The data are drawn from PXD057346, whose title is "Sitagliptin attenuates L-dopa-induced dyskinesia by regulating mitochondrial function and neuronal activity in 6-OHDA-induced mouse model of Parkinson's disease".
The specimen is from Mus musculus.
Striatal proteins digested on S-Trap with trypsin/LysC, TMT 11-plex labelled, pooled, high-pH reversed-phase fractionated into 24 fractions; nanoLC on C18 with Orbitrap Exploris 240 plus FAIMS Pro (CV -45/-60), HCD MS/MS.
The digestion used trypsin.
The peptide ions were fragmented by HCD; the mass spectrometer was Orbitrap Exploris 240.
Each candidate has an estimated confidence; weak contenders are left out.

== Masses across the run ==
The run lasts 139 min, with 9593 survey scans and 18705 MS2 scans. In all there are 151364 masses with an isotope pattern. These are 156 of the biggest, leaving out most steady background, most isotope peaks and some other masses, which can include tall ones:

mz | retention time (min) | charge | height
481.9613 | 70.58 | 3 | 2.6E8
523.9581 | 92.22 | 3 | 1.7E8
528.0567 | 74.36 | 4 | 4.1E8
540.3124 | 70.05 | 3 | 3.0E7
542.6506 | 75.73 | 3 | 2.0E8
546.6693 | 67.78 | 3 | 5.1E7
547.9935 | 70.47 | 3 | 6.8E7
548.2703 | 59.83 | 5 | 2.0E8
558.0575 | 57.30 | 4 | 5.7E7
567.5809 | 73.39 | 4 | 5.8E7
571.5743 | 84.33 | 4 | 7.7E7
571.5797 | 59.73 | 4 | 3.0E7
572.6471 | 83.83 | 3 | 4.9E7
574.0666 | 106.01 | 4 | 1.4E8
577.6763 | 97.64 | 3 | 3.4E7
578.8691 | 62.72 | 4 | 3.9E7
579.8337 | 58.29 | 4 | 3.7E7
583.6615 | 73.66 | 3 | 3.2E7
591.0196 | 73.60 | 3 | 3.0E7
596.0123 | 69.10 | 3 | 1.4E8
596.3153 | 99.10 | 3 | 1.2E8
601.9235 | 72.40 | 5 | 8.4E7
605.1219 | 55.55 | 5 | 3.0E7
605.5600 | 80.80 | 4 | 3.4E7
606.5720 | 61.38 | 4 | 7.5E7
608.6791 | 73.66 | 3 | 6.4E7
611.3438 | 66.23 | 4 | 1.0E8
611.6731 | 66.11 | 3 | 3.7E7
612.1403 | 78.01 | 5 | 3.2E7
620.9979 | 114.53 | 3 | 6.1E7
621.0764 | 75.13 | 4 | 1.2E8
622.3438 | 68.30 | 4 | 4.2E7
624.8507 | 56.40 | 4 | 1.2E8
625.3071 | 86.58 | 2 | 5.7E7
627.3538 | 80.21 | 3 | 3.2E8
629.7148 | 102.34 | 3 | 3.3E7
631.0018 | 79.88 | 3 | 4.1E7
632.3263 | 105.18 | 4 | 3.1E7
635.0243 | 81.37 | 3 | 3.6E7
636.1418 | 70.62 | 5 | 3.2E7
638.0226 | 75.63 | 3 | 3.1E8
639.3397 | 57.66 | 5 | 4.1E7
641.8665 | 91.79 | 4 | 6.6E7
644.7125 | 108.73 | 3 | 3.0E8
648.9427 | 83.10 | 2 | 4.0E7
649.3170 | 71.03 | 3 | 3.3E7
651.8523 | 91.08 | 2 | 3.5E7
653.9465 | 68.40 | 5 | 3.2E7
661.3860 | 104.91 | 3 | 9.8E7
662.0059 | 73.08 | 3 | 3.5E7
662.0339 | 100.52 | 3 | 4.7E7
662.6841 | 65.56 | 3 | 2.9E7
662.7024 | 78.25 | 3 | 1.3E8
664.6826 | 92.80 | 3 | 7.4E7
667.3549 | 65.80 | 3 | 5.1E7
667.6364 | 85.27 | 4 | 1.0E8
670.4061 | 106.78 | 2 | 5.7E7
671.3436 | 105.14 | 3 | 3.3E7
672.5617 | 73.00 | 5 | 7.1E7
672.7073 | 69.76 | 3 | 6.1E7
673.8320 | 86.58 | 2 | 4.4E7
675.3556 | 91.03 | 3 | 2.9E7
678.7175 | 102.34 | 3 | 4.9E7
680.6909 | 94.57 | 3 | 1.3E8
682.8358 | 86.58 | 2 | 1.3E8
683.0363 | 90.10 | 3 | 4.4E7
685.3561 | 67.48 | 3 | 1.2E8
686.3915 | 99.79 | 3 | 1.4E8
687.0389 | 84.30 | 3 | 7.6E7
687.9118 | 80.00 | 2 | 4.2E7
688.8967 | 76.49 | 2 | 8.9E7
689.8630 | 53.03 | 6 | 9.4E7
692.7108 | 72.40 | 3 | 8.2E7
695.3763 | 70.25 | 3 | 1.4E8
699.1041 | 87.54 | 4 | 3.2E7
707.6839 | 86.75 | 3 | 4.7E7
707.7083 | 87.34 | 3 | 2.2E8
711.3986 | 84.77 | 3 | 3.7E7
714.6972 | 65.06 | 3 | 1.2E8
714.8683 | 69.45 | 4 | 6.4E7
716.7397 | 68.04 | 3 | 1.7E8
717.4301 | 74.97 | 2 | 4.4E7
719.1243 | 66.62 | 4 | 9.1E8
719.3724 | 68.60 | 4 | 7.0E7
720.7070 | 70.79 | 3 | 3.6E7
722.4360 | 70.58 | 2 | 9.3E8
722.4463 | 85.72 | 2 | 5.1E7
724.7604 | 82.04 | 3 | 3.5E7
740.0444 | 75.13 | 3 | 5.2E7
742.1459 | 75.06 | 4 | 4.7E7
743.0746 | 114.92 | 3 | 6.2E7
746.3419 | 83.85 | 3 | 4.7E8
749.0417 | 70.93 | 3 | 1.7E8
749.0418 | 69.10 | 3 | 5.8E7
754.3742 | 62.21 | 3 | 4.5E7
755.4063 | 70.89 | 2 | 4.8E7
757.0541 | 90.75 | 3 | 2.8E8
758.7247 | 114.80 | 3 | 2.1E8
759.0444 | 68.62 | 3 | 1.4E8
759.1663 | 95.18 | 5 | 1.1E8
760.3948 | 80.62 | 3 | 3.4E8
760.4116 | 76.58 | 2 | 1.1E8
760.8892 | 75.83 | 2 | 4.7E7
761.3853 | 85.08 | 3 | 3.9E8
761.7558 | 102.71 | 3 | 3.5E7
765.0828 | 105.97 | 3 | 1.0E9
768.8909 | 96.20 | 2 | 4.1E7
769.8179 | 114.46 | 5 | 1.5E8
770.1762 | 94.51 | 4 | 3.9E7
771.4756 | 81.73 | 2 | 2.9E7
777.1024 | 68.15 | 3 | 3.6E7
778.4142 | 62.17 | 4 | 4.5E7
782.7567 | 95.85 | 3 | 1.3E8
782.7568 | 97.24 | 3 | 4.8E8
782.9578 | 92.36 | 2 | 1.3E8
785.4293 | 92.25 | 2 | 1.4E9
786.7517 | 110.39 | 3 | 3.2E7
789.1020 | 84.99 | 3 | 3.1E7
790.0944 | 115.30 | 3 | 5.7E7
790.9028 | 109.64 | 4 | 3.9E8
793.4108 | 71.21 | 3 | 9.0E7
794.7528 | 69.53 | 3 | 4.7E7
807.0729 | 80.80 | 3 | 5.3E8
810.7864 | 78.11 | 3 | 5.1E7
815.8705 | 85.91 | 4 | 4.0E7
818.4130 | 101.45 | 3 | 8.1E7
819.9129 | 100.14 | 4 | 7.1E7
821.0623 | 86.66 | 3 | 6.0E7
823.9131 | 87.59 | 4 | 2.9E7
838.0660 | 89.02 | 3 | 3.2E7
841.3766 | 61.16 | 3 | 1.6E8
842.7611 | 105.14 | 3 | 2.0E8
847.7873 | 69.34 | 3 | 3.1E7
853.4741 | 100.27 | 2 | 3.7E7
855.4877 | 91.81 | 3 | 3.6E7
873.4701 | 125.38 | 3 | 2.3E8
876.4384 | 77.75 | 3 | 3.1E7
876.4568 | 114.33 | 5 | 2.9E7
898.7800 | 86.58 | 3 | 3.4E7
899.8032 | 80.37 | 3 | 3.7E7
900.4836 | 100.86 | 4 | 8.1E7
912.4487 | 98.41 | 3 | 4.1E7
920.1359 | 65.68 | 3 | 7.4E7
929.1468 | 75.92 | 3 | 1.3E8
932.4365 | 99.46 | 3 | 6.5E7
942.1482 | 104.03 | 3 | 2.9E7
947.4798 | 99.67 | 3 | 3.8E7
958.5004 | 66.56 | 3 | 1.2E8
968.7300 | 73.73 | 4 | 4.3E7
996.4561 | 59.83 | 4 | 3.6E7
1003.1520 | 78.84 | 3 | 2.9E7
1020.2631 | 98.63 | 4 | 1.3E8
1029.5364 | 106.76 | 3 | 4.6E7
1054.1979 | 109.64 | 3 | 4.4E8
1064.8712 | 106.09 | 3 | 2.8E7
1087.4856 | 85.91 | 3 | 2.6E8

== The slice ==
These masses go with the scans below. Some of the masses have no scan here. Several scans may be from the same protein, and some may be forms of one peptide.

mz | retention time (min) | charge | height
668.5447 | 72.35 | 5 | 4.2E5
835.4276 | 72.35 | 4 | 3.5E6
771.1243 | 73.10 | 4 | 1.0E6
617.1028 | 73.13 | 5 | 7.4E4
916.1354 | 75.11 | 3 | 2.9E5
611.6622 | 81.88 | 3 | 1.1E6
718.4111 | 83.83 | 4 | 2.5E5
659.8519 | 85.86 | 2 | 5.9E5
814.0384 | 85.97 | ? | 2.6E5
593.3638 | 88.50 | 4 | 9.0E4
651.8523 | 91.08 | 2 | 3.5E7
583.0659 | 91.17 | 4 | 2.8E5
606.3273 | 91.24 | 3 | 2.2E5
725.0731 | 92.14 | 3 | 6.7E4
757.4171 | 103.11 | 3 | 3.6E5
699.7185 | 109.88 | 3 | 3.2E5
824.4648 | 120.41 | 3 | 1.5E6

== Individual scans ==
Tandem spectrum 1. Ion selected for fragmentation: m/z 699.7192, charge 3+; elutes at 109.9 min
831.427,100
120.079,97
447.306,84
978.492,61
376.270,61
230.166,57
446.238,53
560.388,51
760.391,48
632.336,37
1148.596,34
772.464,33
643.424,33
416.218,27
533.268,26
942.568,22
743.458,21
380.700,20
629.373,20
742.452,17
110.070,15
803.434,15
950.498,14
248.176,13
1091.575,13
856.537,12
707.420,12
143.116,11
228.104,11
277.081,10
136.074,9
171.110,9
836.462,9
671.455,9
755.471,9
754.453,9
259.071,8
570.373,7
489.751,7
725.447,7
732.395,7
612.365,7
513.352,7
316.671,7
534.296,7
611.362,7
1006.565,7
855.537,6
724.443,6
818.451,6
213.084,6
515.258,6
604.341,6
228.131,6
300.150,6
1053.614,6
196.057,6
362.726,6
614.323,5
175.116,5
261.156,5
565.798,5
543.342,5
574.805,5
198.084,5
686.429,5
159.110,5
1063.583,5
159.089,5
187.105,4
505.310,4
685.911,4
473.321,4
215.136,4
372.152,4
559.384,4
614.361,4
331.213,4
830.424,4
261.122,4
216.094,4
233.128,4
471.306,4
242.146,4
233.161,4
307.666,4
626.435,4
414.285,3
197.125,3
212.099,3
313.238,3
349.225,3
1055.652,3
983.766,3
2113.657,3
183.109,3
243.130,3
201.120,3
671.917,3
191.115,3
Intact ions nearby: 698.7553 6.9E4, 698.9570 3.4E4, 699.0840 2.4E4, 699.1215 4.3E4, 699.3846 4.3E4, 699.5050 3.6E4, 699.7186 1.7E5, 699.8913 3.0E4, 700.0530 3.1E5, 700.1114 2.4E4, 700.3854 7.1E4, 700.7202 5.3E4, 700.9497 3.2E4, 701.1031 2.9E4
Ranking: no confident match

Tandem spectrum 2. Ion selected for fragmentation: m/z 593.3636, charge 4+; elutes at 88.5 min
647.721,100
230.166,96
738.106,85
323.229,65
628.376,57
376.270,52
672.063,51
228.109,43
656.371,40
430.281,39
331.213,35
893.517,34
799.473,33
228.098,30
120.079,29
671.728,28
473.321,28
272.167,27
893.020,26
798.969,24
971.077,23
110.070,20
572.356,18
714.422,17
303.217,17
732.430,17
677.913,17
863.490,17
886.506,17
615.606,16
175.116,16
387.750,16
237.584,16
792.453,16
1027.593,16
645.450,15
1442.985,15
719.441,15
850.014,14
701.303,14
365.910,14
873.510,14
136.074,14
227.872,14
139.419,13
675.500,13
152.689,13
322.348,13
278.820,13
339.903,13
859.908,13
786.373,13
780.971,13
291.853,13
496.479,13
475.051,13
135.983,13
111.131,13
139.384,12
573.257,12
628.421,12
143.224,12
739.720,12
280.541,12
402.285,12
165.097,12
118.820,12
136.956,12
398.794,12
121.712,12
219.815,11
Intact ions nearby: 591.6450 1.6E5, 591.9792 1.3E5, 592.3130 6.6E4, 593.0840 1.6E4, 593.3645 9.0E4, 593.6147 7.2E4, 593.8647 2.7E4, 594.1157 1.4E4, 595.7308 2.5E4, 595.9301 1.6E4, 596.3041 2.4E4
Ranking: {"(tmt)-TVPEIEK(tmt)VIEELRK(tmt)": "high, 99%"}
Marked peaks: [(647.72, "y12(3+)"), (230.17, "intact tag"), (323.23, "y3(2+)"), (628.38, "b7(2+)"), (376.27, "y1"), (656.37, "b4"), (430.28, "b2"), (331.21, "b1"), (799.47, "b10(2+) iso1"), (798.97, "b10(2+)"), (971.08, "y12(2+)"), (572.36, "y10(3+)"), (303.22, "a1"), (677.91, "b8(2+)"), (863.49, "b11(2+)"), (886.51, "y5-NH3"), (387.75, "y4(2+)"), (645.45, "y3"), (628.42, "y3-NH3"), (402.29, "a2")]

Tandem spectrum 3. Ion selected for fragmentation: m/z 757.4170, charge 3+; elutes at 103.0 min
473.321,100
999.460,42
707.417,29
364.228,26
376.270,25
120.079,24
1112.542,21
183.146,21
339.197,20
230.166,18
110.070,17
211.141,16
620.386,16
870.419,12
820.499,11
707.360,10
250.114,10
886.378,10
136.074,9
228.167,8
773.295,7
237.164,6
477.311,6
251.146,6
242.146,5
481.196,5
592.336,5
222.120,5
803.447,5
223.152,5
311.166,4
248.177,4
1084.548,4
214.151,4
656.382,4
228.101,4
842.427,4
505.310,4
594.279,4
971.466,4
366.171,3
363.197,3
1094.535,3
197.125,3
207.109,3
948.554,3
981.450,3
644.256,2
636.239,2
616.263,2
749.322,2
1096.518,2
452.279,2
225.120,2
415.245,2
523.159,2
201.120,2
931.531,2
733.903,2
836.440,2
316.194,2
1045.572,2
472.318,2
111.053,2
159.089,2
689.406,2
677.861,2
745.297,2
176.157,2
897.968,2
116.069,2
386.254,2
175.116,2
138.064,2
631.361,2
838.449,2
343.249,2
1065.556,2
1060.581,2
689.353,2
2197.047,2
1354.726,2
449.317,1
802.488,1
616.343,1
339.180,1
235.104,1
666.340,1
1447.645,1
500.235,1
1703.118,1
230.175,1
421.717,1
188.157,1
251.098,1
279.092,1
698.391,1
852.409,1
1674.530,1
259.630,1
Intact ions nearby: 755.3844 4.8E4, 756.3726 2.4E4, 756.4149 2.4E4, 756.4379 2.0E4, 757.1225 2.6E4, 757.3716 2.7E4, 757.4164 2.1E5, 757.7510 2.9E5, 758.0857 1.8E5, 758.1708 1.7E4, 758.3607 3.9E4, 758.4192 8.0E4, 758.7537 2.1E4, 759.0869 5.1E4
Ranking: {"ILHIDDYELPLQLSFPK(tmt)": "high, 99%"}
Marked peaks: [(473.32, "y2"), (999.46, "b8"), (707.42, "y4"), (364.23, "b3"), (376.27, "y1"), (120.08, "imm(F)"), (1112.54, "b9"), (183.15, "int. LP-CO"), (339.20, "int. PLQ"), (230.17, "intact tag"), (110.07, "imm(H)"), (211.14, "int. LP"), (620.39, "y3"), (870.42, "b7"), (820.50, "y5"), (707.36, "b6"), (136.07, "imm(Y)"), (237.16, "y2(2+)"), (477.31, "b4"), (251.15, "int. LH"), (242.15, "int. LQ"), (481.20, "int. HIDD"), (592.34, "b5"), (223.15, "int. LH-CO"), (1084.55, "a9"), (214.15, "int. LQ-CO"), (842.43, "a7"), (971.47, "a8"), (366.17, "int. HID"), (1094.54, "b9-H2O"), (207.11, "int. SF-CO"), (948.55, "y6"), (981.45, "b8-H2O"), (452.28, "int. LPLQ"), (523.16, "int. DDYE"), (201.12, "int. LS"), (931.53, "y6-NH3"), (689.41, "y4-H2O"), (689.35, "b6-H2O"), (449.32, "a4"), (802.49, "y5-H2O"), (235.10, "int. SF"), (500.24, "b8(2+)"), (251.10, "int. DY-CO"), (279.09, "int. DY"), (852.41, "b7-H2O")]

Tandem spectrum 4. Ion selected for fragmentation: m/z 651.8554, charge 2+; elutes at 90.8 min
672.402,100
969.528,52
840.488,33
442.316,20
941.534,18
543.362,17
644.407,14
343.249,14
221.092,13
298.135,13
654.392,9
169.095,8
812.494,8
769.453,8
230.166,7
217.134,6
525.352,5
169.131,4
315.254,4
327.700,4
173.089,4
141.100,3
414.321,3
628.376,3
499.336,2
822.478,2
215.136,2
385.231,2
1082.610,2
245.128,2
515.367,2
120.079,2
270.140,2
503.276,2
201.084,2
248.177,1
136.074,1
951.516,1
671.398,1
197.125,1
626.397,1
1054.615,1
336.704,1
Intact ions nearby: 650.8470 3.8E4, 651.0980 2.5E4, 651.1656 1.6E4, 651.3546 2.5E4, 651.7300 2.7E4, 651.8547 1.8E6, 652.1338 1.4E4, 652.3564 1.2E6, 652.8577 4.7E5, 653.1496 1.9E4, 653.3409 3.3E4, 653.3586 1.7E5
Ranking: {"(tmt)-LVTEPAEIMA": "high, 99%"}
Marked peaks: [(672.40, "b4"), (969.53, "b7"), (840.49, "b6"), (442.32, "b2"), (941.53, "a7"), (543.36, "b3"), (644.41, "a4"), (343.25, "b1"), (221.09, "y2"), (298.14, "int. EPA"), (654.39, "b4-H2O"), (169.10, "int. PA"), (812.49, "a6"), (769.45, "b5"), (230.17, "intact tag"), (217.13, "int. IM-CO"), (525.35, "b3-H2O"), (315.25, "a1"), (173.09, "int. AE-CO"), (141.10, "int. PA-CO"), (414.32, "a2"), (822.48, "b6-H2O"), (1082.61, "b8"), (245.13, "int. IM"), (515.37, "a3"), (201.08, "int. AE"), (951.52, "b7-H2O"), (1054.62, "a8")]

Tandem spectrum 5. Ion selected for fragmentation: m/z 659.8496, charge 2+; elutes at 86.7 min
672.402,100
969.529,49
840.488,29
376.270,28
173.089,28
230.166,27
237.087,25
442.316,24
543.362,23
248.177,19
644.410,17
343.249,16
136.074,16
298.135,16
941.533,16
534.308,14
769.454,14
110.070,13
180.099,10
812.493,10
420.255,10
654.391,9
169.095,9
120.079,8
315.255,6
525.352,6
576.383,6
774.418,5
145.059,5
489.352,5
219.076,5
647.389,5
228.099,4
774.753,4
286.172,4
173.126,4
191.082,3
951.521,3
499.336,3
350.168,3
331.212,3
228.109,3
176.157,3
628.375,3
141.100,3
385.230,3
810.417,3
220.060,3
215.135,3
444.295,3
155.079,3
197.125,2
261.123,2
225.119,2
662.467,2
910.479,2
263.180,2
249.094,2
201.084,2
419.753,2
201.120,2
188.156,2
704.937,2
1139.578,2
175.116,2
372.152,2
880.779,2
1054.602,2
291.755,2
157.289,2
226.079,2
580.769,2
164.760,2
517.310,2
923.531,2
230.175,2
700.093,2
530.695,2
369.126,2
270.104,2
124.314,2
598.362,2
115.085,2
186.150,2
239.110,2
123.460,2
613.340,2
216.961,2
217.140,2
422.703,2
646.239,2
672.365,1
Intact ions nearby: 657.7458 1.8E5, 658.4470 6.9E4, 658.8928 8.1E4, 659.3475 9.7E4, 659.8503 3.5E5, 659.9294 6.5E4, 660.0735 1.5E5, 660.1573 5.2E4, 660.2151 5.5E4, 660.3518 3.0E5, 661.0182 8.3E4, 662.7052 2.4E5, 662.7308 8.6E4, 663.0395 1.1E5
Relative to scan 4, the neutral mass is about 15.99 Da heavier. Shared peaks include that scan's b1, b2, b3, b4, b5, b6 and b7. Moved by the same mass: that scan's y2 to 237.09.
Ranking: {"(tmt)-LVTEPAEIM(ox)A": "high, 99%"}
Marked peaks: [(672.40, "b4"), (969.53, "b7"), (840.49, "b6"), (173.09, "y2-CH4SO"), (230.17, "intact tag"), (237.09, "y2"), (442.32, "b2"), (543.36, "b3"), (644.41, "a4"), (343.25, "b1"), (298.14, "int. EPA"), (941.53, "a7"), (769.45, "b5"), (812.49, "a6"), (654.39, "b4-H2O"), (169.10, "int. PA"), (315.26, "a1"), (525.35, "b3-H2O"), (219.08, "y2-H2O"), (286.17, "y3-CH4SO"), (173.13, "int. VT-CO"), (951.52, "b7-H2O"), (350.17, "y3"), (141.10, "int. PA-CO"), (261.12, "int. IM(ox)"), (201.08, "int. AE"), (201.12, "int. VT")]

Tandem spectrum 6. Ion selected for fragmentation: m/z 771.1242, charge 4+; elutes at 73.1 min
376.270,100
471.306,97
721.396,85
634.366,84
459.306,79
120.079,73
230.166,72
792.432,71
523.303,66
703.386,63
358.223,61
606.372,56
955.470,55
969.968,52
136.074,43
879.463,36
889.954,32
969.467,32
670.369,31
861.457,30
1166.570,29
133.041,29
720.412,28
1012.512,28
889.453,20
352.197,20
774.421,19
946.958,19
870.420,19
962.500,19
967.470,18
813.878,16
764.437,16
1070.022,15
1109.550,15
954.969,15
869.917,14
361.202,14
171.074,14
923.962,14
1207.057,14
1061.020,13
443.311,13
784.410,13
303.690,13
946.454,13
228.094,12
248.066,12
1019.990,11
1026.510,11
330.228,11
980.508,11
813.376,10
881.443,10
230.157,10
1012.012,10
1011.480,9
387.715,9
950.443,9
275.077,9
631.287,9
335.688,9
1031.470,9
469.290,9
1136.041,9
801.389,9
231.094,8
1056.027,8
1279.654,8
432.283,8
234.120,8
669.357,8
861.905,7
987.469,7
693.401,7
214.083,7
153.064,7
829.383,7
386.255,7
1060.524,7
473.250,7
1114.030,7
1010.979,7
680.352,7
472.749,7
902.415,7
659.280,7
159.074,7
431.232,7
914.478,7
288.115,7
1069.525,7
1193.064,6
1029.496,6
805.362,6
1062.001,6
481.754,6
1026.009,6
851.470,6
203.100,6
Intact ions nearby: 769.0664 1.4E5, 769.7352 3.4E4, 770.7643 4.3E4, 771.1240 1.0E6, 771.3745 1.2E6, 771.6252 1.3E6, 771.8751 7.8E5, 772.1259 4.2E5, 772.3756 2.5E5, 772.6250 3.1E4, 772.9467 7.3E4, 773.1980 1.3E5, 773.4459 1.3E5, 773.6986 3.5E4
Ranking: {"(tmt)-QLYSASTEGLLNRDC(cam)ISC(cam)NFM(ox)K(tmt)": "high, 99%"}
Marked peaks: [(376.27, "y1"), (471.31, "b2"), (721.40, "b4"), (634.37, "b3"), (459.31, "y2-CH4SO"), (120.08, "imm(F)"), (230.17, "intact tag"), (792.43, "b5"), (523.30, "y2"), (703.39, "b4-H2O"), (358.22, "b1"), (606.37, "a3"), (969.97, "b15(2+) iso1"), (136.07, "imm(Y)"), (879.46, "b6"), (889.95, "b14(2+) iso1"), (969.47, "b15(2+)"), (670.37, "y3"), (861.46, "b6-H2O"), (1166.57, "b9"), (133.04, "imm(C(cam))"), (720.41, "y4-CH4SO"), (889.45, "b14(2+)"), (774.42, "b5-H2O"), (962.50, "b7-H2O"), (967.47, "y6-CH4SO"), (764.44, "a5"), (1070.02, "b17(2+) iso1"), (1109.55, "b8"), (1061.02, "b17-NH3(2+)"), (443.31, "a2"), (784.41, "y4"), (303.69, "y3-CH4SO(2+)"), (248.07, "int. SC(cam)"), (1026.51, "b16(2+) iso1"), (330.23, "a1"), (980.51, "b7"), (275.08, "int. C(cam)N"), (335.69, "y3(2+)"), (1031.47, "y6"), (231.09, "int. TE"), (1279.65, "b10"), (693.40, "a4"), (1060.52, "b17-H2O(2+)"), (159.07, "int. SA"), (288.12, "int. TEG"), (1069.53, "b17(2+)"), (1026.01, "b16(2+)"), (851.47, "a6"), (203.10, "int. TE-CO")]

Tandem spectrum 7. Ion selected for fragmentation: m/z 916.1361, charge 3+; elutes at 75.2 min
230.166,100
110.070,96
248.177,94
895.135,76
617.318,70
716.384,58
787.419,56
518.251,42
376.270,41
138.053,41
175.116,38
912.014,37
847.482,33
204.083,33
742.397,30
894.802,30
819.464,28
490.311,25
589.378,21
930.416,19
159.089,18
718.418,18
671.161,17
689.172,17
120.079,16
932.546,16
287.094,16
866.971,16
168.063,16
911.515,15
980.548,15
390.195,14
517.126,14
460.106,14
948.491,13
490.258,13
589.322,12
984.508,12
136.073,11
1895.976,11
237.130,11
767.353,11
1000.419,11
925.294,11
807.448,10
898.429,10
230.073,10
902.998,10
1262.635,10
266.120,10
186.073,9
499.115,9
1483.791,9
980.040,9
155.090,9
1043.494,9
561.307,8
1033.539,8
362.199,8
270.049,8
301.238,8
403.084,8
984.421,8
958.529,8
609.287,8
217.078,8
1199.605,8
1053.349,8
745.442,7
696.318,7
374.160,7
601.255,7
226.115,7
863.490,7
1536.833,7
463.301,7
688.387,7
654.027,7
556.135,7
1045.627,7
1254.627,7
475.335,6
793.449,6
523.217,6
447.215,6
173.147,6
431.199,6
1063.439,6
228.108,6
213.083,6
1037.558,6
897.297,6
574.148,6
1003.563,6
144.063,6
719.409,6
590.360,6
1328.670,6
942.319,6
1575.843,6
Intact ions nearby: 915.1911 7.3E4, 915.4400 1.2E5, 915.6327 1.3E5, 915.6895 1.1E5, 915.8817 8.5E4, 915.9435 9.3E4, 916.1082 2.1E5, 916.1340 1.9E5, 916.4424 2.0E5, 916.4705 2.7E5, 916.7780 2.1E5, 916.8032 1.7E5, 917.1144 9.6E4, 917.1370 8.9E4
Ranking: {"(tmt)-C(cam)GAVVAPISDM(ox)K(tmt)LYASAFSER": "high, 99%"}
Marked peaks: [(230.17, "intact tag"), (895.14, "prec-CH4SO(3+) iso1"), (617.32, "b4"), (716.38, "b5"), (787.42, "b6"), (518.25, "b3"), (175.12, "y1"), (894.80, "prec-CH4SO(3+)"), (930.42, "y8"), (120.08, "imm(F)"), (390.20, "b1"), (490.26, "a3"), (589.32, "a4"), (136.07, "imm(Y)"), (1895.98, "y15-CH4SO"), (767.35, "y7"), (1483.79, "y11-CH4SO"), (1043.49, "y9"), (362.20, "a1"), (609.29, "y5"), (1199.61, "b10"), (696.32, "y6"), (374.16, "y3-NH3"), (688.39, "a5"), (447.22, "b2")]

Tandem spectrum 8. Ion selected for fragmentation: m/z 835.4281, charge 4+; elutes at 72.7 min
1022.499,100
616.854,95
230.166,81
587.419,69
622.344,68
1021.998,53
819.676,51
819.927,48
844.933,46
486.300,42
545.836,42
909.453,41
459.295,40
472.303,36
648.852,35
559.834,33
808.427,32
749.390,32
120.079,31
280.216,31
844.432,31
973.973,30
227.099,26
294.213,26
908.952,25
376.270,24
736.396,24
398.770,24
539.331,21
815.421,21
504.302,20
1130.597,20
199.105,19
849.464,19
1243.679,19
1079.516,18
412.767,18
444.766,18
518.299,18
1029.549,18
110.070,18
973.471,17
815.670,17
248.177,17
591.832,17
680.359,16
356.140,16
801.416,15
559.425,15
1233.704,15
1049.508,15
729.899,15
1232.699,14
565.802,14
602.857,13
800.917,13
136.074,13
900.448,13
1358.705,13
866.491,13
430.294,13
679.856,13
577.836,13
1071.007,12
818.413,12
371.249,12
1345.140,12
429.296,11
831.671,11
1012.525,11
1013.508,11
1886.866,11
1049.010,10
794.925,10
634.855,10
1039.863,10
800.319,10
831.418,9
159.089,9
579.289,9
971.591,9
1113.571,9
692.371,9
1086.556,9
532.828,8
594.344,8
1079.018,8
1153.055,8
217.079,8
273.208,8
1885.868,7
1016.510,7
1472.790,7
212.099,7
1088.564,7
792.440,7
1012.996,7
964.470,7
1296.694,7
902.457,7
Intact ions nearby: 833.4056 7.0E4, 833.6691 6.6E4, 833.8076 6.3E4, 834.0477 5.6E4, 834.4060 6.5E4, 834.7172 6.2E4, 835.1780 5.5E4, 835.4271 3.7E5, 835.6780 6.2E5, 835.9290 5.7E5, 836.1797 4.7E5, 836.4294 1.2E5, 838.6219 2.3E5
Ranking: {"(tmt)-K(tmt)PGM(ox)FFNPEESELDLTYGNRYK(tmt)": "high, 99%"}
Marked peaks: [(1022.50, "y15(2+) iso1"), (230.17, "intact tag"), (587.42, "b1"), (622.34, "y8(2+)"), (1022.00, "y15(2+)"), (844.93, "y12(2+) iso1"), (909.45, "y13(2+) iso1"), (648.85, "b7(2+)"), (120.08, "imm(F)"), (844.43, "y12(2+)"), (973.97, "y14(2+) iso1"), (294.21, "b1(2+)"), (908.95, "y13(2+)"), (376.27, "y1"), (736.40, "y10(2+)"), (539.33, "y2"), (1130.60, "y7"), (849.46, "y5-NH3"), (1243.68, "y8"), (1079.52, "y16(2+) iso1"), (444.77, "b4(2+)"), (518.30, "b5(2+)"), (1029.55, "y6"), (973.47, "y14(2+)"), (591.83, "b6(2+)"), (680.36, "y9(2+) iso1"), (356.14, "int. PEE"), (801.42, "y11(2+) iso1"), (559.43, "a1"), (1233.70, "b7-CH4SO iso1"), (1232.70, "b7-CH4SO"), (565.80, "y7(2+)"), (800.92, "y11(2+)"), (136.07, "imm(Y)"), (900.45, "y13-NH3(2+)"), (1358.71, "y9"), (866.49, "y5"), (679.86, "y9(2+)"), (371.25, "b3(2+)"), (1012.53, "y6-NH3"), (971.59, "b5-CH4SO"), (1113.57, "y7-NH3"), (1079.02, "y16(2+)"), (792.44, "y4-NH3"), (1013.00, "y15-H2O(2+)"), (964.47, "y14-H2O(2+)"), (1296.69, "b7")]

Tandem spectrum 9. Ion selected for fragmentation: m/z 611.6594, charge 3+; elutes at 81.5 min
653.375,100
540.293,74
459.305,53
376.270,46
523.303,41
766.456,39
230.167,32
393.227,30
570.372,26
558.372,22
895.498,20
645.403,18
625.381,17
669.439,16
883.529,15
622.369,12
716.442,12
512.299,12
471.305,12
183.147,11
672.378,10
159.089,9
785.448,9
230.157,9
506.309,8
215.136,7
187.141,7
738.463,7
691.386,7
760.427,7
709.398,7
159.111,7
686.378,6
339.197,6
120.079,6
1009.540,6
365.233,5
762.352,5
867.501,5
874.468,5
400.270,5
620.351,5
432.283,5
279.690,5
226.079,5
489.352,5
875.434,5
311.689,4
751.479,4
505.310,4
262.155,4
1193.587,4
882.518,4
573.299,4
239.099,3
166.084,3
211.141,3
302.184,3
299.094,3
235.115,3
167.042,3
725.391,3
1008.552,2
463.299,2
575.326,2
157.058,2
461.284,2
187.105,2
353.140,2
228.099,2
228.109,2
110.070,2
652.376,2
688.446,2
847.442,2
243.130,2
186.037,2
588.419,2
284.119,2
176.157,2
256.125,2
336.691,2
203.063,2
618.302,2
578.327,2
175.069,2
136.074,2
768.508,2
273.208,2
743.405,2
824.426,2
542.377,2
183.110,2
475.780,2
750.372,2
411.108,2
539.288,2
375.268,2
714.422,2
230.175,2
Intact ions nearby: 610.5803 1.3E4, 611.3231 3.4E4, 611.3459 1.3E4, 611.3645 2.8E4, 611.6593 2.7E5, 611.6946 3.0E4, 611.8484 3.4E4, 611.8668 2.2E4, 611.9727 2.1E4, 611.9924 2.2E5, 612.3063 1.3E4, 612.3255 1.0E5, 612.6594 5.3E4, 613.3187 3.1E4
Ranking: {"(tmt)-YFLLENN(deam)SVM(ox)K(tmt)": "fairly high, 90%"}
Marked peaks: [(653.38, "b3"), (540.29, "b2"), (459.31, "y2-CH4SO"), (376.27, "y1"), (523.30, "y2"), (766.46, "b4"), (230.17, "intact tag"), (393.23, "b1"), (558.37, "y3-CH4SO"), (895.50, "b5"), (645.40, "y4-CH4SO"), (625.38, "a3"), (622.37, "y3"), (512.30, "a2"), (230.16, "y2-CH4SO(2+)"), (215.14, "int. LE-CO"), (738.46, "a4"), (691.39, "y4-H2O"), (760.43, "y5-CH4SO"), (709.40, "y4"), (159.11, "int. SV-CO"), (120.08, "imm(F)"), (1009.54, "b6"), (365.23, "a1"), (867.50, "a5"), (874.47, "y6-CH4SO"), (279.69, "y3-CH4SO(2+)"), (311.69, "y3(2+)"), (262.16, "y2(2+)"), (1193.59, "b8-H2O"), (187.11, "int. SV"), (243.13, "int. LE"), (203.06, "int. N(deam)S"), (175.07, "int. N(deam)S-CO"), (136.07, "imm(Y)"), (824.43, "y5")]

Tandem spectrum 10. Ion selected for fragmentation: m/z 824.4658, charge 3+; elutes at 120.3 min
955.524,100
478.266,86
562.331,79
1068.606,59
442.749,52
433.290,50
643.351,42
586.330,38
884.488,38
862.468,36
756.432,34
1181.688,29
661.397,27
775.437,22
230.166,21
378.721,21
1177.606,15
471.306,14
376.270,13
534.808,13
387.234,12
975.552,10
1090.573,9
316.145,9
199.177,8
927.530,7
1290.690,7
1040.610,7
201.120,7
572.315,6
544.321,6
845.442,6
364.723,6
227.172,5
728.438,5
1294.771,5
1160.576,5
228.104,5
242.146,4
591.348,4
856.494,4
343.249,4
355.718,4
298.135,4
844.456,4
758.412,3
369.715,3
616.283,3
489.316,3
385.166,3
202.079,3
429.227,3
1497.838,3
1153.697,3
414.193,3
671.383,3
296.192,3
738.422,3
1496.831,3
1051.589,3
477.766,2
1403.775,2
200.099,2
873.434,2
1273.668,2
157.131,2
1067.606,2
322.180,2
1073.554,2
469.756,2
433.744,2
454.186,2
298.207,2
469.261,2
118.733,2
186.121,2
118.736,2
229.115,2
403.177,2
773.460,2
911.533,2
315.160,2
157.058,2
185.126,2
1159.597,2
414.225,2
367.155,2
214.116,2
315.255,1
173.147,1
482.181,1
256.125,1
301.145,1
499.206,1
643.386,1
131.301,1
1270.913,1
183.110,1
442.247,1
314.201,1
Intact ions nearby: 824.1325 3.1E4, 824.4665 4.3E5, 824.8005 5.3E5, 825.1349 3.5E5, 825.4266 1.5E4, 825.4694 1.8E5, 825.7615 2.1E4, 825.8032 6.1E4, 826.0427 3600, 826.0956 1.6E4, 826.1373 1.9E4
Ranking: {"(tmt)-LQN(deam)GLQALLISDLSNVEGK(tmt)": "high, 99%"}
Marked peaks: [(955.52, "b7"), (562.33, "y3"), (1068.61, "b8"), (433.29, "y2"), (643.35, "b4"), (586.33, "b3"), (884.49, "b6"), (862.47, "y6"), (756.43, "b5"), (1181.69, "b9"), (661.40, "y4"), (775.44, "y5"), (230.17, "intact tag"), (1177.61, "y9"), (471.31, "b2"), (376.27, "y1"), (975.55, "y7"), (1090.57, "y8"), (316.15, "int. ISD"), (199.18, "int. LL-CO"), (927.53, "a7"), (1290.69, "y10"), (1040.61, "a8"), (201.12, "int. IS"), (544.32, "y3-H2O"), (845.44, "y6-NH3"), (227.17, "int. LL"), (728.44, "a5"), (1294.77, "b10"), (1160.58, "y9-NH3"), (242.15, "int. LQ"), (856.49, "a6"), (343.25, "b1"), (298.14, "int. ISD-H2O"), (844.46, "y6-H2O"), (758.41, "y5-NH3"), (202.08, "int. SN"), (429.23, "int. LISD"), (1497.84, "b12 iso1"), (1153.70, "a9"), (414.19, "int. QN(deam)GL"), (296.19, "int. LIS-H2O"), (738.42, "b5-H2O"), (1496.83, "b12"), (1051.59, "b8-NH3"), (1403.78, "y11"), (200.10, "int. QA"), (1273.67, "y10-NH3"), (157.13, "int. AL-CO"), (1073.55, "y8-NH3"), (298.21, "int. ALL"), (186.12, "int. NV-CO"), (229.12, "int. DL"), (403.18, "int. SDLS"), (315.16, "int. LSN"), (185.13, "int. AL"), (1159.60, "y9-H2O"), (414.23, "int. LSNV"), (214.12, "int. NV"), (315.26, "a1"), (301.15, "int. SNV"), (643.39, "y4-H2O"), (183.11, "int. IS-H2O"), (314.20, "int. LIS")]

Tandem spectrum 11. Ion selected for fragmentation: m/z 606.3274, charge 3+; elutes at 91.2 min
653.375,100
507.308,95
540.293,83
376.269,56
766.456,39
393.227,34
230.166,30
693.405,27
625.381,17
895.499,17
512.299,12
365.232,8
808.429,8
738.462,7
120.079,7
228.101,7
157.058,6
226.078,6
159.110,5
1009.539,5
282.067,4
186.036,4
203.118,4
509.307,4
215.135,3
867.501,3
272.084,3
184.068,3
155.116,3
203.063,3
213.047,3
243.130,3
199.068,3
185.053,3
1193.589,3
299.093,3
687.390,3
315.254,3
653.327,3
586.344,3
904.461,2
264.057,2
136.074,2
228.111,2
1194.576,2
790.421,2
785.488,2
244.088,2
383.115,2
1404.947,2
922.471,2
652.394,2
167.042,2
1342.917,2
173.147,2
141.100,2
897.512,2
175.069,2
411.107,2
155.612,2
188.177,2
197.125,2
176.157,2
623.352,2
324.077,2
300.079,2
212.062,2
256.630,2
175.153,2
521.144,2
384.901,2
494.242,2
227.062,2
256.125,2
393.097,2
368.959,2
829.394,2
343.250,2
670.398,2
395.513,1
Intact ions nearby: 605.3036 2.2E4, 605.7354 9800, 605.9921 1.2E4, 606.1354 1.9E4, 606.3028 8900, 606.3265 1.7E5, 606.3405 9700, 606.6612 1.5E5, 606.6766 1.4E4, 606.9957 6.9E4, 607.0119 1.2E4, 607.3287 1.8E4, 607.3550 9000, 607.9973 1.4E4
Against scan 9, this peptide measures about 16.00 Da lighter. Shared peaks include scan 9's b1, b2, b3, b4, b5, b6 and y1. Shifted by that mass: that scan's y2 to 507.31, y4 to 693.41, y5 to 808.43.
Ranking: {"(tmt)-YFLLENN(deam)SVMK(tmt)": "fairly high, 90%"}
Marked peaks: [(653.38, "b3"), (507.31, "y2"), (540.29, "b2"), (376.27, "y1"), (766.46, "b4"), (393.23, "b1"), (230.17, "intact tag"), (693.41, "y4"), (625.38, "a3"), (895.50, "b5"), (512.30, "a2"), (365.23, "a1"), (808.43, "y5"), (738.46, "a4"), (120.08, "imm(F)"), (226.08, "int. EN-H2O"), (1009.54, "b6"), (215.14, "int. LE-CO"), (867.50, "a5"), (203.06, "int. N(deam)S"), (243.13, "int. LE"), (185.05, "int. N(deam)S-H2O"), (1193.59, "b8-H2O"), (904.46, "y6-H2O"), (136.07, "imm(Y)"), (1194.58, "b8-NH3"), (790.42, "y5-H2O"), (244.09, "int. EN"), (922.47, "y6"), (175.07, "int. N(deam)S-CO")]

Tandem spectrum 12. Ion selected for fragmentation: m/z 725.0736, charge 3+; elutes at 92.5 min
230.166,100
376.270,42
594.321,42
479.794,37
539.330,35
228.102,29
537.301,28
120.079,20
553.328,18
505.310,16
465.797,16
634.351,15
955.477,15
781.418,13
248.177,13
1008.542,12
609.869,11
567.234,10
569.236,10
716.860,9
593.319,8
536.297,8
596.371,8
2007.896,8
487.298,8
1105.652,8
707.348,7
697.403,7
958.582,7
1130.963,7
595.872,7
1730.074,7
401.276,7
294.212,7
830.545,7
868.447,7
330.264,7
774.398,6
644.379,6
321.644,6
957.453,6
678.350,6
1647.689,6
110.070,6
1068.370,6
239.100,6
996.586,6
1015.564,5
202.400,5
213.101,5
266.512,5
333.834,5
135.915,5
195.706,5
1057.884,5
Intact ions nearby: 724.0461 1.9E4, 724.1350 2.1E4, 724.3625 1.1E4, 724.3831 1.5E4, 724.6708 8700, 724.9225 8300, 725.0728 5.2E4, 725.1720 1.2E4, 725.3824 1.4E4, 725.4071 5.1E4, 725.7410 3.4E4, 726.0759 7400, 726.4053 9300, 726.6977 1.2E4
Ranking: {"(tmt)-K(tmt)IEEFLSSFEEK(tmt)": "high, 99%"}
Marked peaks: [(230.17, "intact tag"), (376.27, "y1"), (479.79, "b4(2+)"), (120.08, "imm(F)"), (553.33, "b5(2+)"), (505.31, "y2"), (634.35, "y3"), (955.48, "y6"), (781.42, "y4"), (609.87, "b6(2+)"), (487.30, "y2-H2O"), (1105.65, "b5"), (958.58, "b4"), (294.21, "b1(2+)"), (868.45, "y5"), (644.38, "b7-H2O(2+)")]

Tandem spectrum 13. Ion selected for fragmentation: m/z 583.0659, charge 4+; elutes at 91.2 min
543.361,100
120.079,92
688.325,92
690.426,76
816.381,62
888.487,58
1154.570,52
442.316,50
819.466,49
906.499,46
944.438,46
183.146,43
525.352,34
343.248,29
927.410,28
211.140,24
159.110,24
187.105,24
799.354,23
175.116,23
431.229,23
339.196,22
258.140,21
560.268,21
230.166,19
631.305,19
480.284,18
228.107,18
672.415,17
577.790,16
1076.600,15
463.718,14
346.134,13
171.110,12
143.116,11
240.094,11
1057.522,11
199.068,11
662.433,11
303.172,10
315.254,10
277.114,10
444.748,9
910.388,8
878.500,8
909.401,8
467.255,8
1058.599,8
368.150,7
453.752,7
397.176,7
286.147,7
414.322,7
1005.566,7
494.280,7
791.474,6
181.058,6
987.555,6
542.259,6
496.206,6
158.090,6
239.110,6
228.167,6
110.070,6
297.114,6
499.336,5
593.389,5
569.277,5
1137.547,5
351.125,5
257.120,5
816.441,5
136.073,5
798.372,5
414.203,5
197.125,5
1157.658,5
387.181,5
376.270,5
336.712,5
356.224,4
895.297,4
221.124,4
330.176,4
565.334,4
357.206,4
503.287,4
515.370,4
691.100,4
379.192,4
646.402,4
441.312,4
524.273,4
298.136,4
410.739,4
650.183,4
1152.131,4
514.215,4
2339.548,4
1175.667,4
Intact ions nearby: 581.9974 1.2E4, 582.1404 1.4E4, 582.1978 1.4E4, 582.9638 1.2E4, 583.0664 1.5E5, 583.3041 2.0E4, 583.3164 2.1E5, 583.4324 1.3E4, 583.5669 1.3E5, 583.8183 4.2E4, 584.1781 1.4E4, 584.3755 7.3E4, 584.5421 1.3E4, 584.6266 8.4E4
Ranking: {"(tmt)-LVTFESVAVPLQQGAEQQR": "high, 99%"}
Marked peaks: [(543.36, "b3"), (120.08, "imm(F)"), (688.33, "y6"), (690.43, "b4"), (816.38, "y7"), (888.49, "b6-H2O"), (1154.57, "y10"), (442.32, "b2"), (819.47, "b5"), (906.50, "b6"), (944.44, "y8"), (183.15, "int. PL-CO"), (525.35, "b3-H2O"), (343.25, "b1"), (927.41, "y8-NH3"), (211.14, "int. PL"), (159.11, "int. SV-CO"), (187.11, "int. SV"), (799.35, "y7-NH3"), (175.12, "y1"), (431.23, "y3"), (339.20, "int. PLQ"), (258.14, "int. SVA"), (560.27, "y4"), (230.17, "intact tag"), (631.31, "y5"), (672.42, "b4-H2O"), (577.79, "y10(2+)"), (1076.60, "b8"), (463.72, "y8-H2O(2+)"), (171.11, "int. VA"), (143.12, "int. VA-CO"), (1057.52, "y9"), (662.43, "a4"), (303.17, "y2"), (315.25, "a1"), (277.11, "int. FE"), (878.50, "a6"), (467.26, "int. PLQQ"), (1058.60, "b8-H2O"), (286.15, "y2-NH3"), (414.32, "a2"), (1005.57, "b7"), (791.47, "a5"), (987.56, "b7-H2O"), (542.26, "y4-H2O"), (158.09, "y1-NH3"), (569.28, "y10-NH3(2+)"), (1137.55, "y10-NH3"), (257.12, "int. QQ"), (798.37, "y7-H2O"), (414.20, "y3-NH3"), (197.13, "int. VP"), (1157.66, "b9-H2O"), (387.18, "int. ESVA"), (357.21, "int. SVAV"), (515.37, "a3"), (524.27, "int. PLQQG"), (1175.67, "b9")]

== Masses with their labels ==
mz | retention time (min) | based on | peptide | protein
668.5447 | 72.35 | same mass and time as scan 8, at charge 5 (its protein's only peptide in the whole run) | (tmt)-K(tmt)PGM(ox)FFNPEESELDLTYGNRYK(tmt) | G6pdx (rests on one peptide)
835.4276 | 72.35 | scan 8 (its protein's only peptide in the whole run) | (tmt)-K(tmt)PGM(ox)FFNPEESELDLTYGNRYK(tmt) | G6pdx (rests on one peptide)
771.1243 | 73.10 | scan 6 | (tmt)-QLYSASTEGLLNRDC(cam)ISC(cam)NFM(ox)K(tmt) | Dpp10
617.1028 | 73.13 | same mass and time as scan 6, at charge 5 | (tmt)-QLYSASTEGLLNRDC(cam)ISC(cam)NFM(ox)K(tmt) | Dpp10
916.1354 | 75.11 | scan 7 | (tmt)-C(cam)GAVVAPISDM(ox)K(tmt)LYASAFSER | Dpp10
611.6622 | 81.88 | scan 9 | (tmt)-YFLLENN(deam)SVM(ox)K(tmt) | Dpp10
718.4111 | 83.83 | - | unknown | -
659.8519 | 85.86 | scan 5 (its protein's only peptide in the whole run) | (tmt)-LVTEPAEIM(ox)A | Cap2 (rests on one peptide)
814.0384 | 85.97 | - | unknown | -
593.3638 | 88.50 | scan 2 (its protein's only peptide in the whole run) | (tmt)-TVPEIEK(tmt)VIEELRK(tmt) | Ercc2 (rests on one peptide)
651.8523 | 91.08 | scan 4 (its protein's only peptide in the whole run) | (tmt)-LVTEPAEIMA | Cap2 (rests on one peptide)
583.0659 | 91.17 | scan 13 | (tmt)-LVTFESVAVPLQQGAEQQR | Sec31a
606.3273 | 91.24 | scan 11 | (tmt)-YFLLENN(deam)SVMK(tmt) | Dpp10
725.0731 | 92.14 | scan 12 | (tmt)-K(tmt)IEEFLSSFEEK(tmt) | Nrdc
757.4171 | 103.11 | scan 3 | ILHIDDYELPLQLSFPK(tmt) | Dpp10
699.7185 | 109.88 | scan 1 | unknown | -
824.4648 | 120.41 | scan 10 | (tmt)-LQN(deam)GLQALLISDLSNVEGK(tmt) | Nrdc

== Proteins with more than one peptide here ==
- Scans 3, 6, 7, 9 and 11: 4 peptides of Inactive dipeptidyl peptidase 10 (Dpp10, Q6NXK7). These scans cover residues 452-473, 513-523, 538-554 and 671-691 of its 797 residues.
- Scans 10 and 12: 2 peptides of Nardilysin (Nrdc, Q8BHG1). These scans cover residues 115-133 and 1005-1016 of its 1161 residues.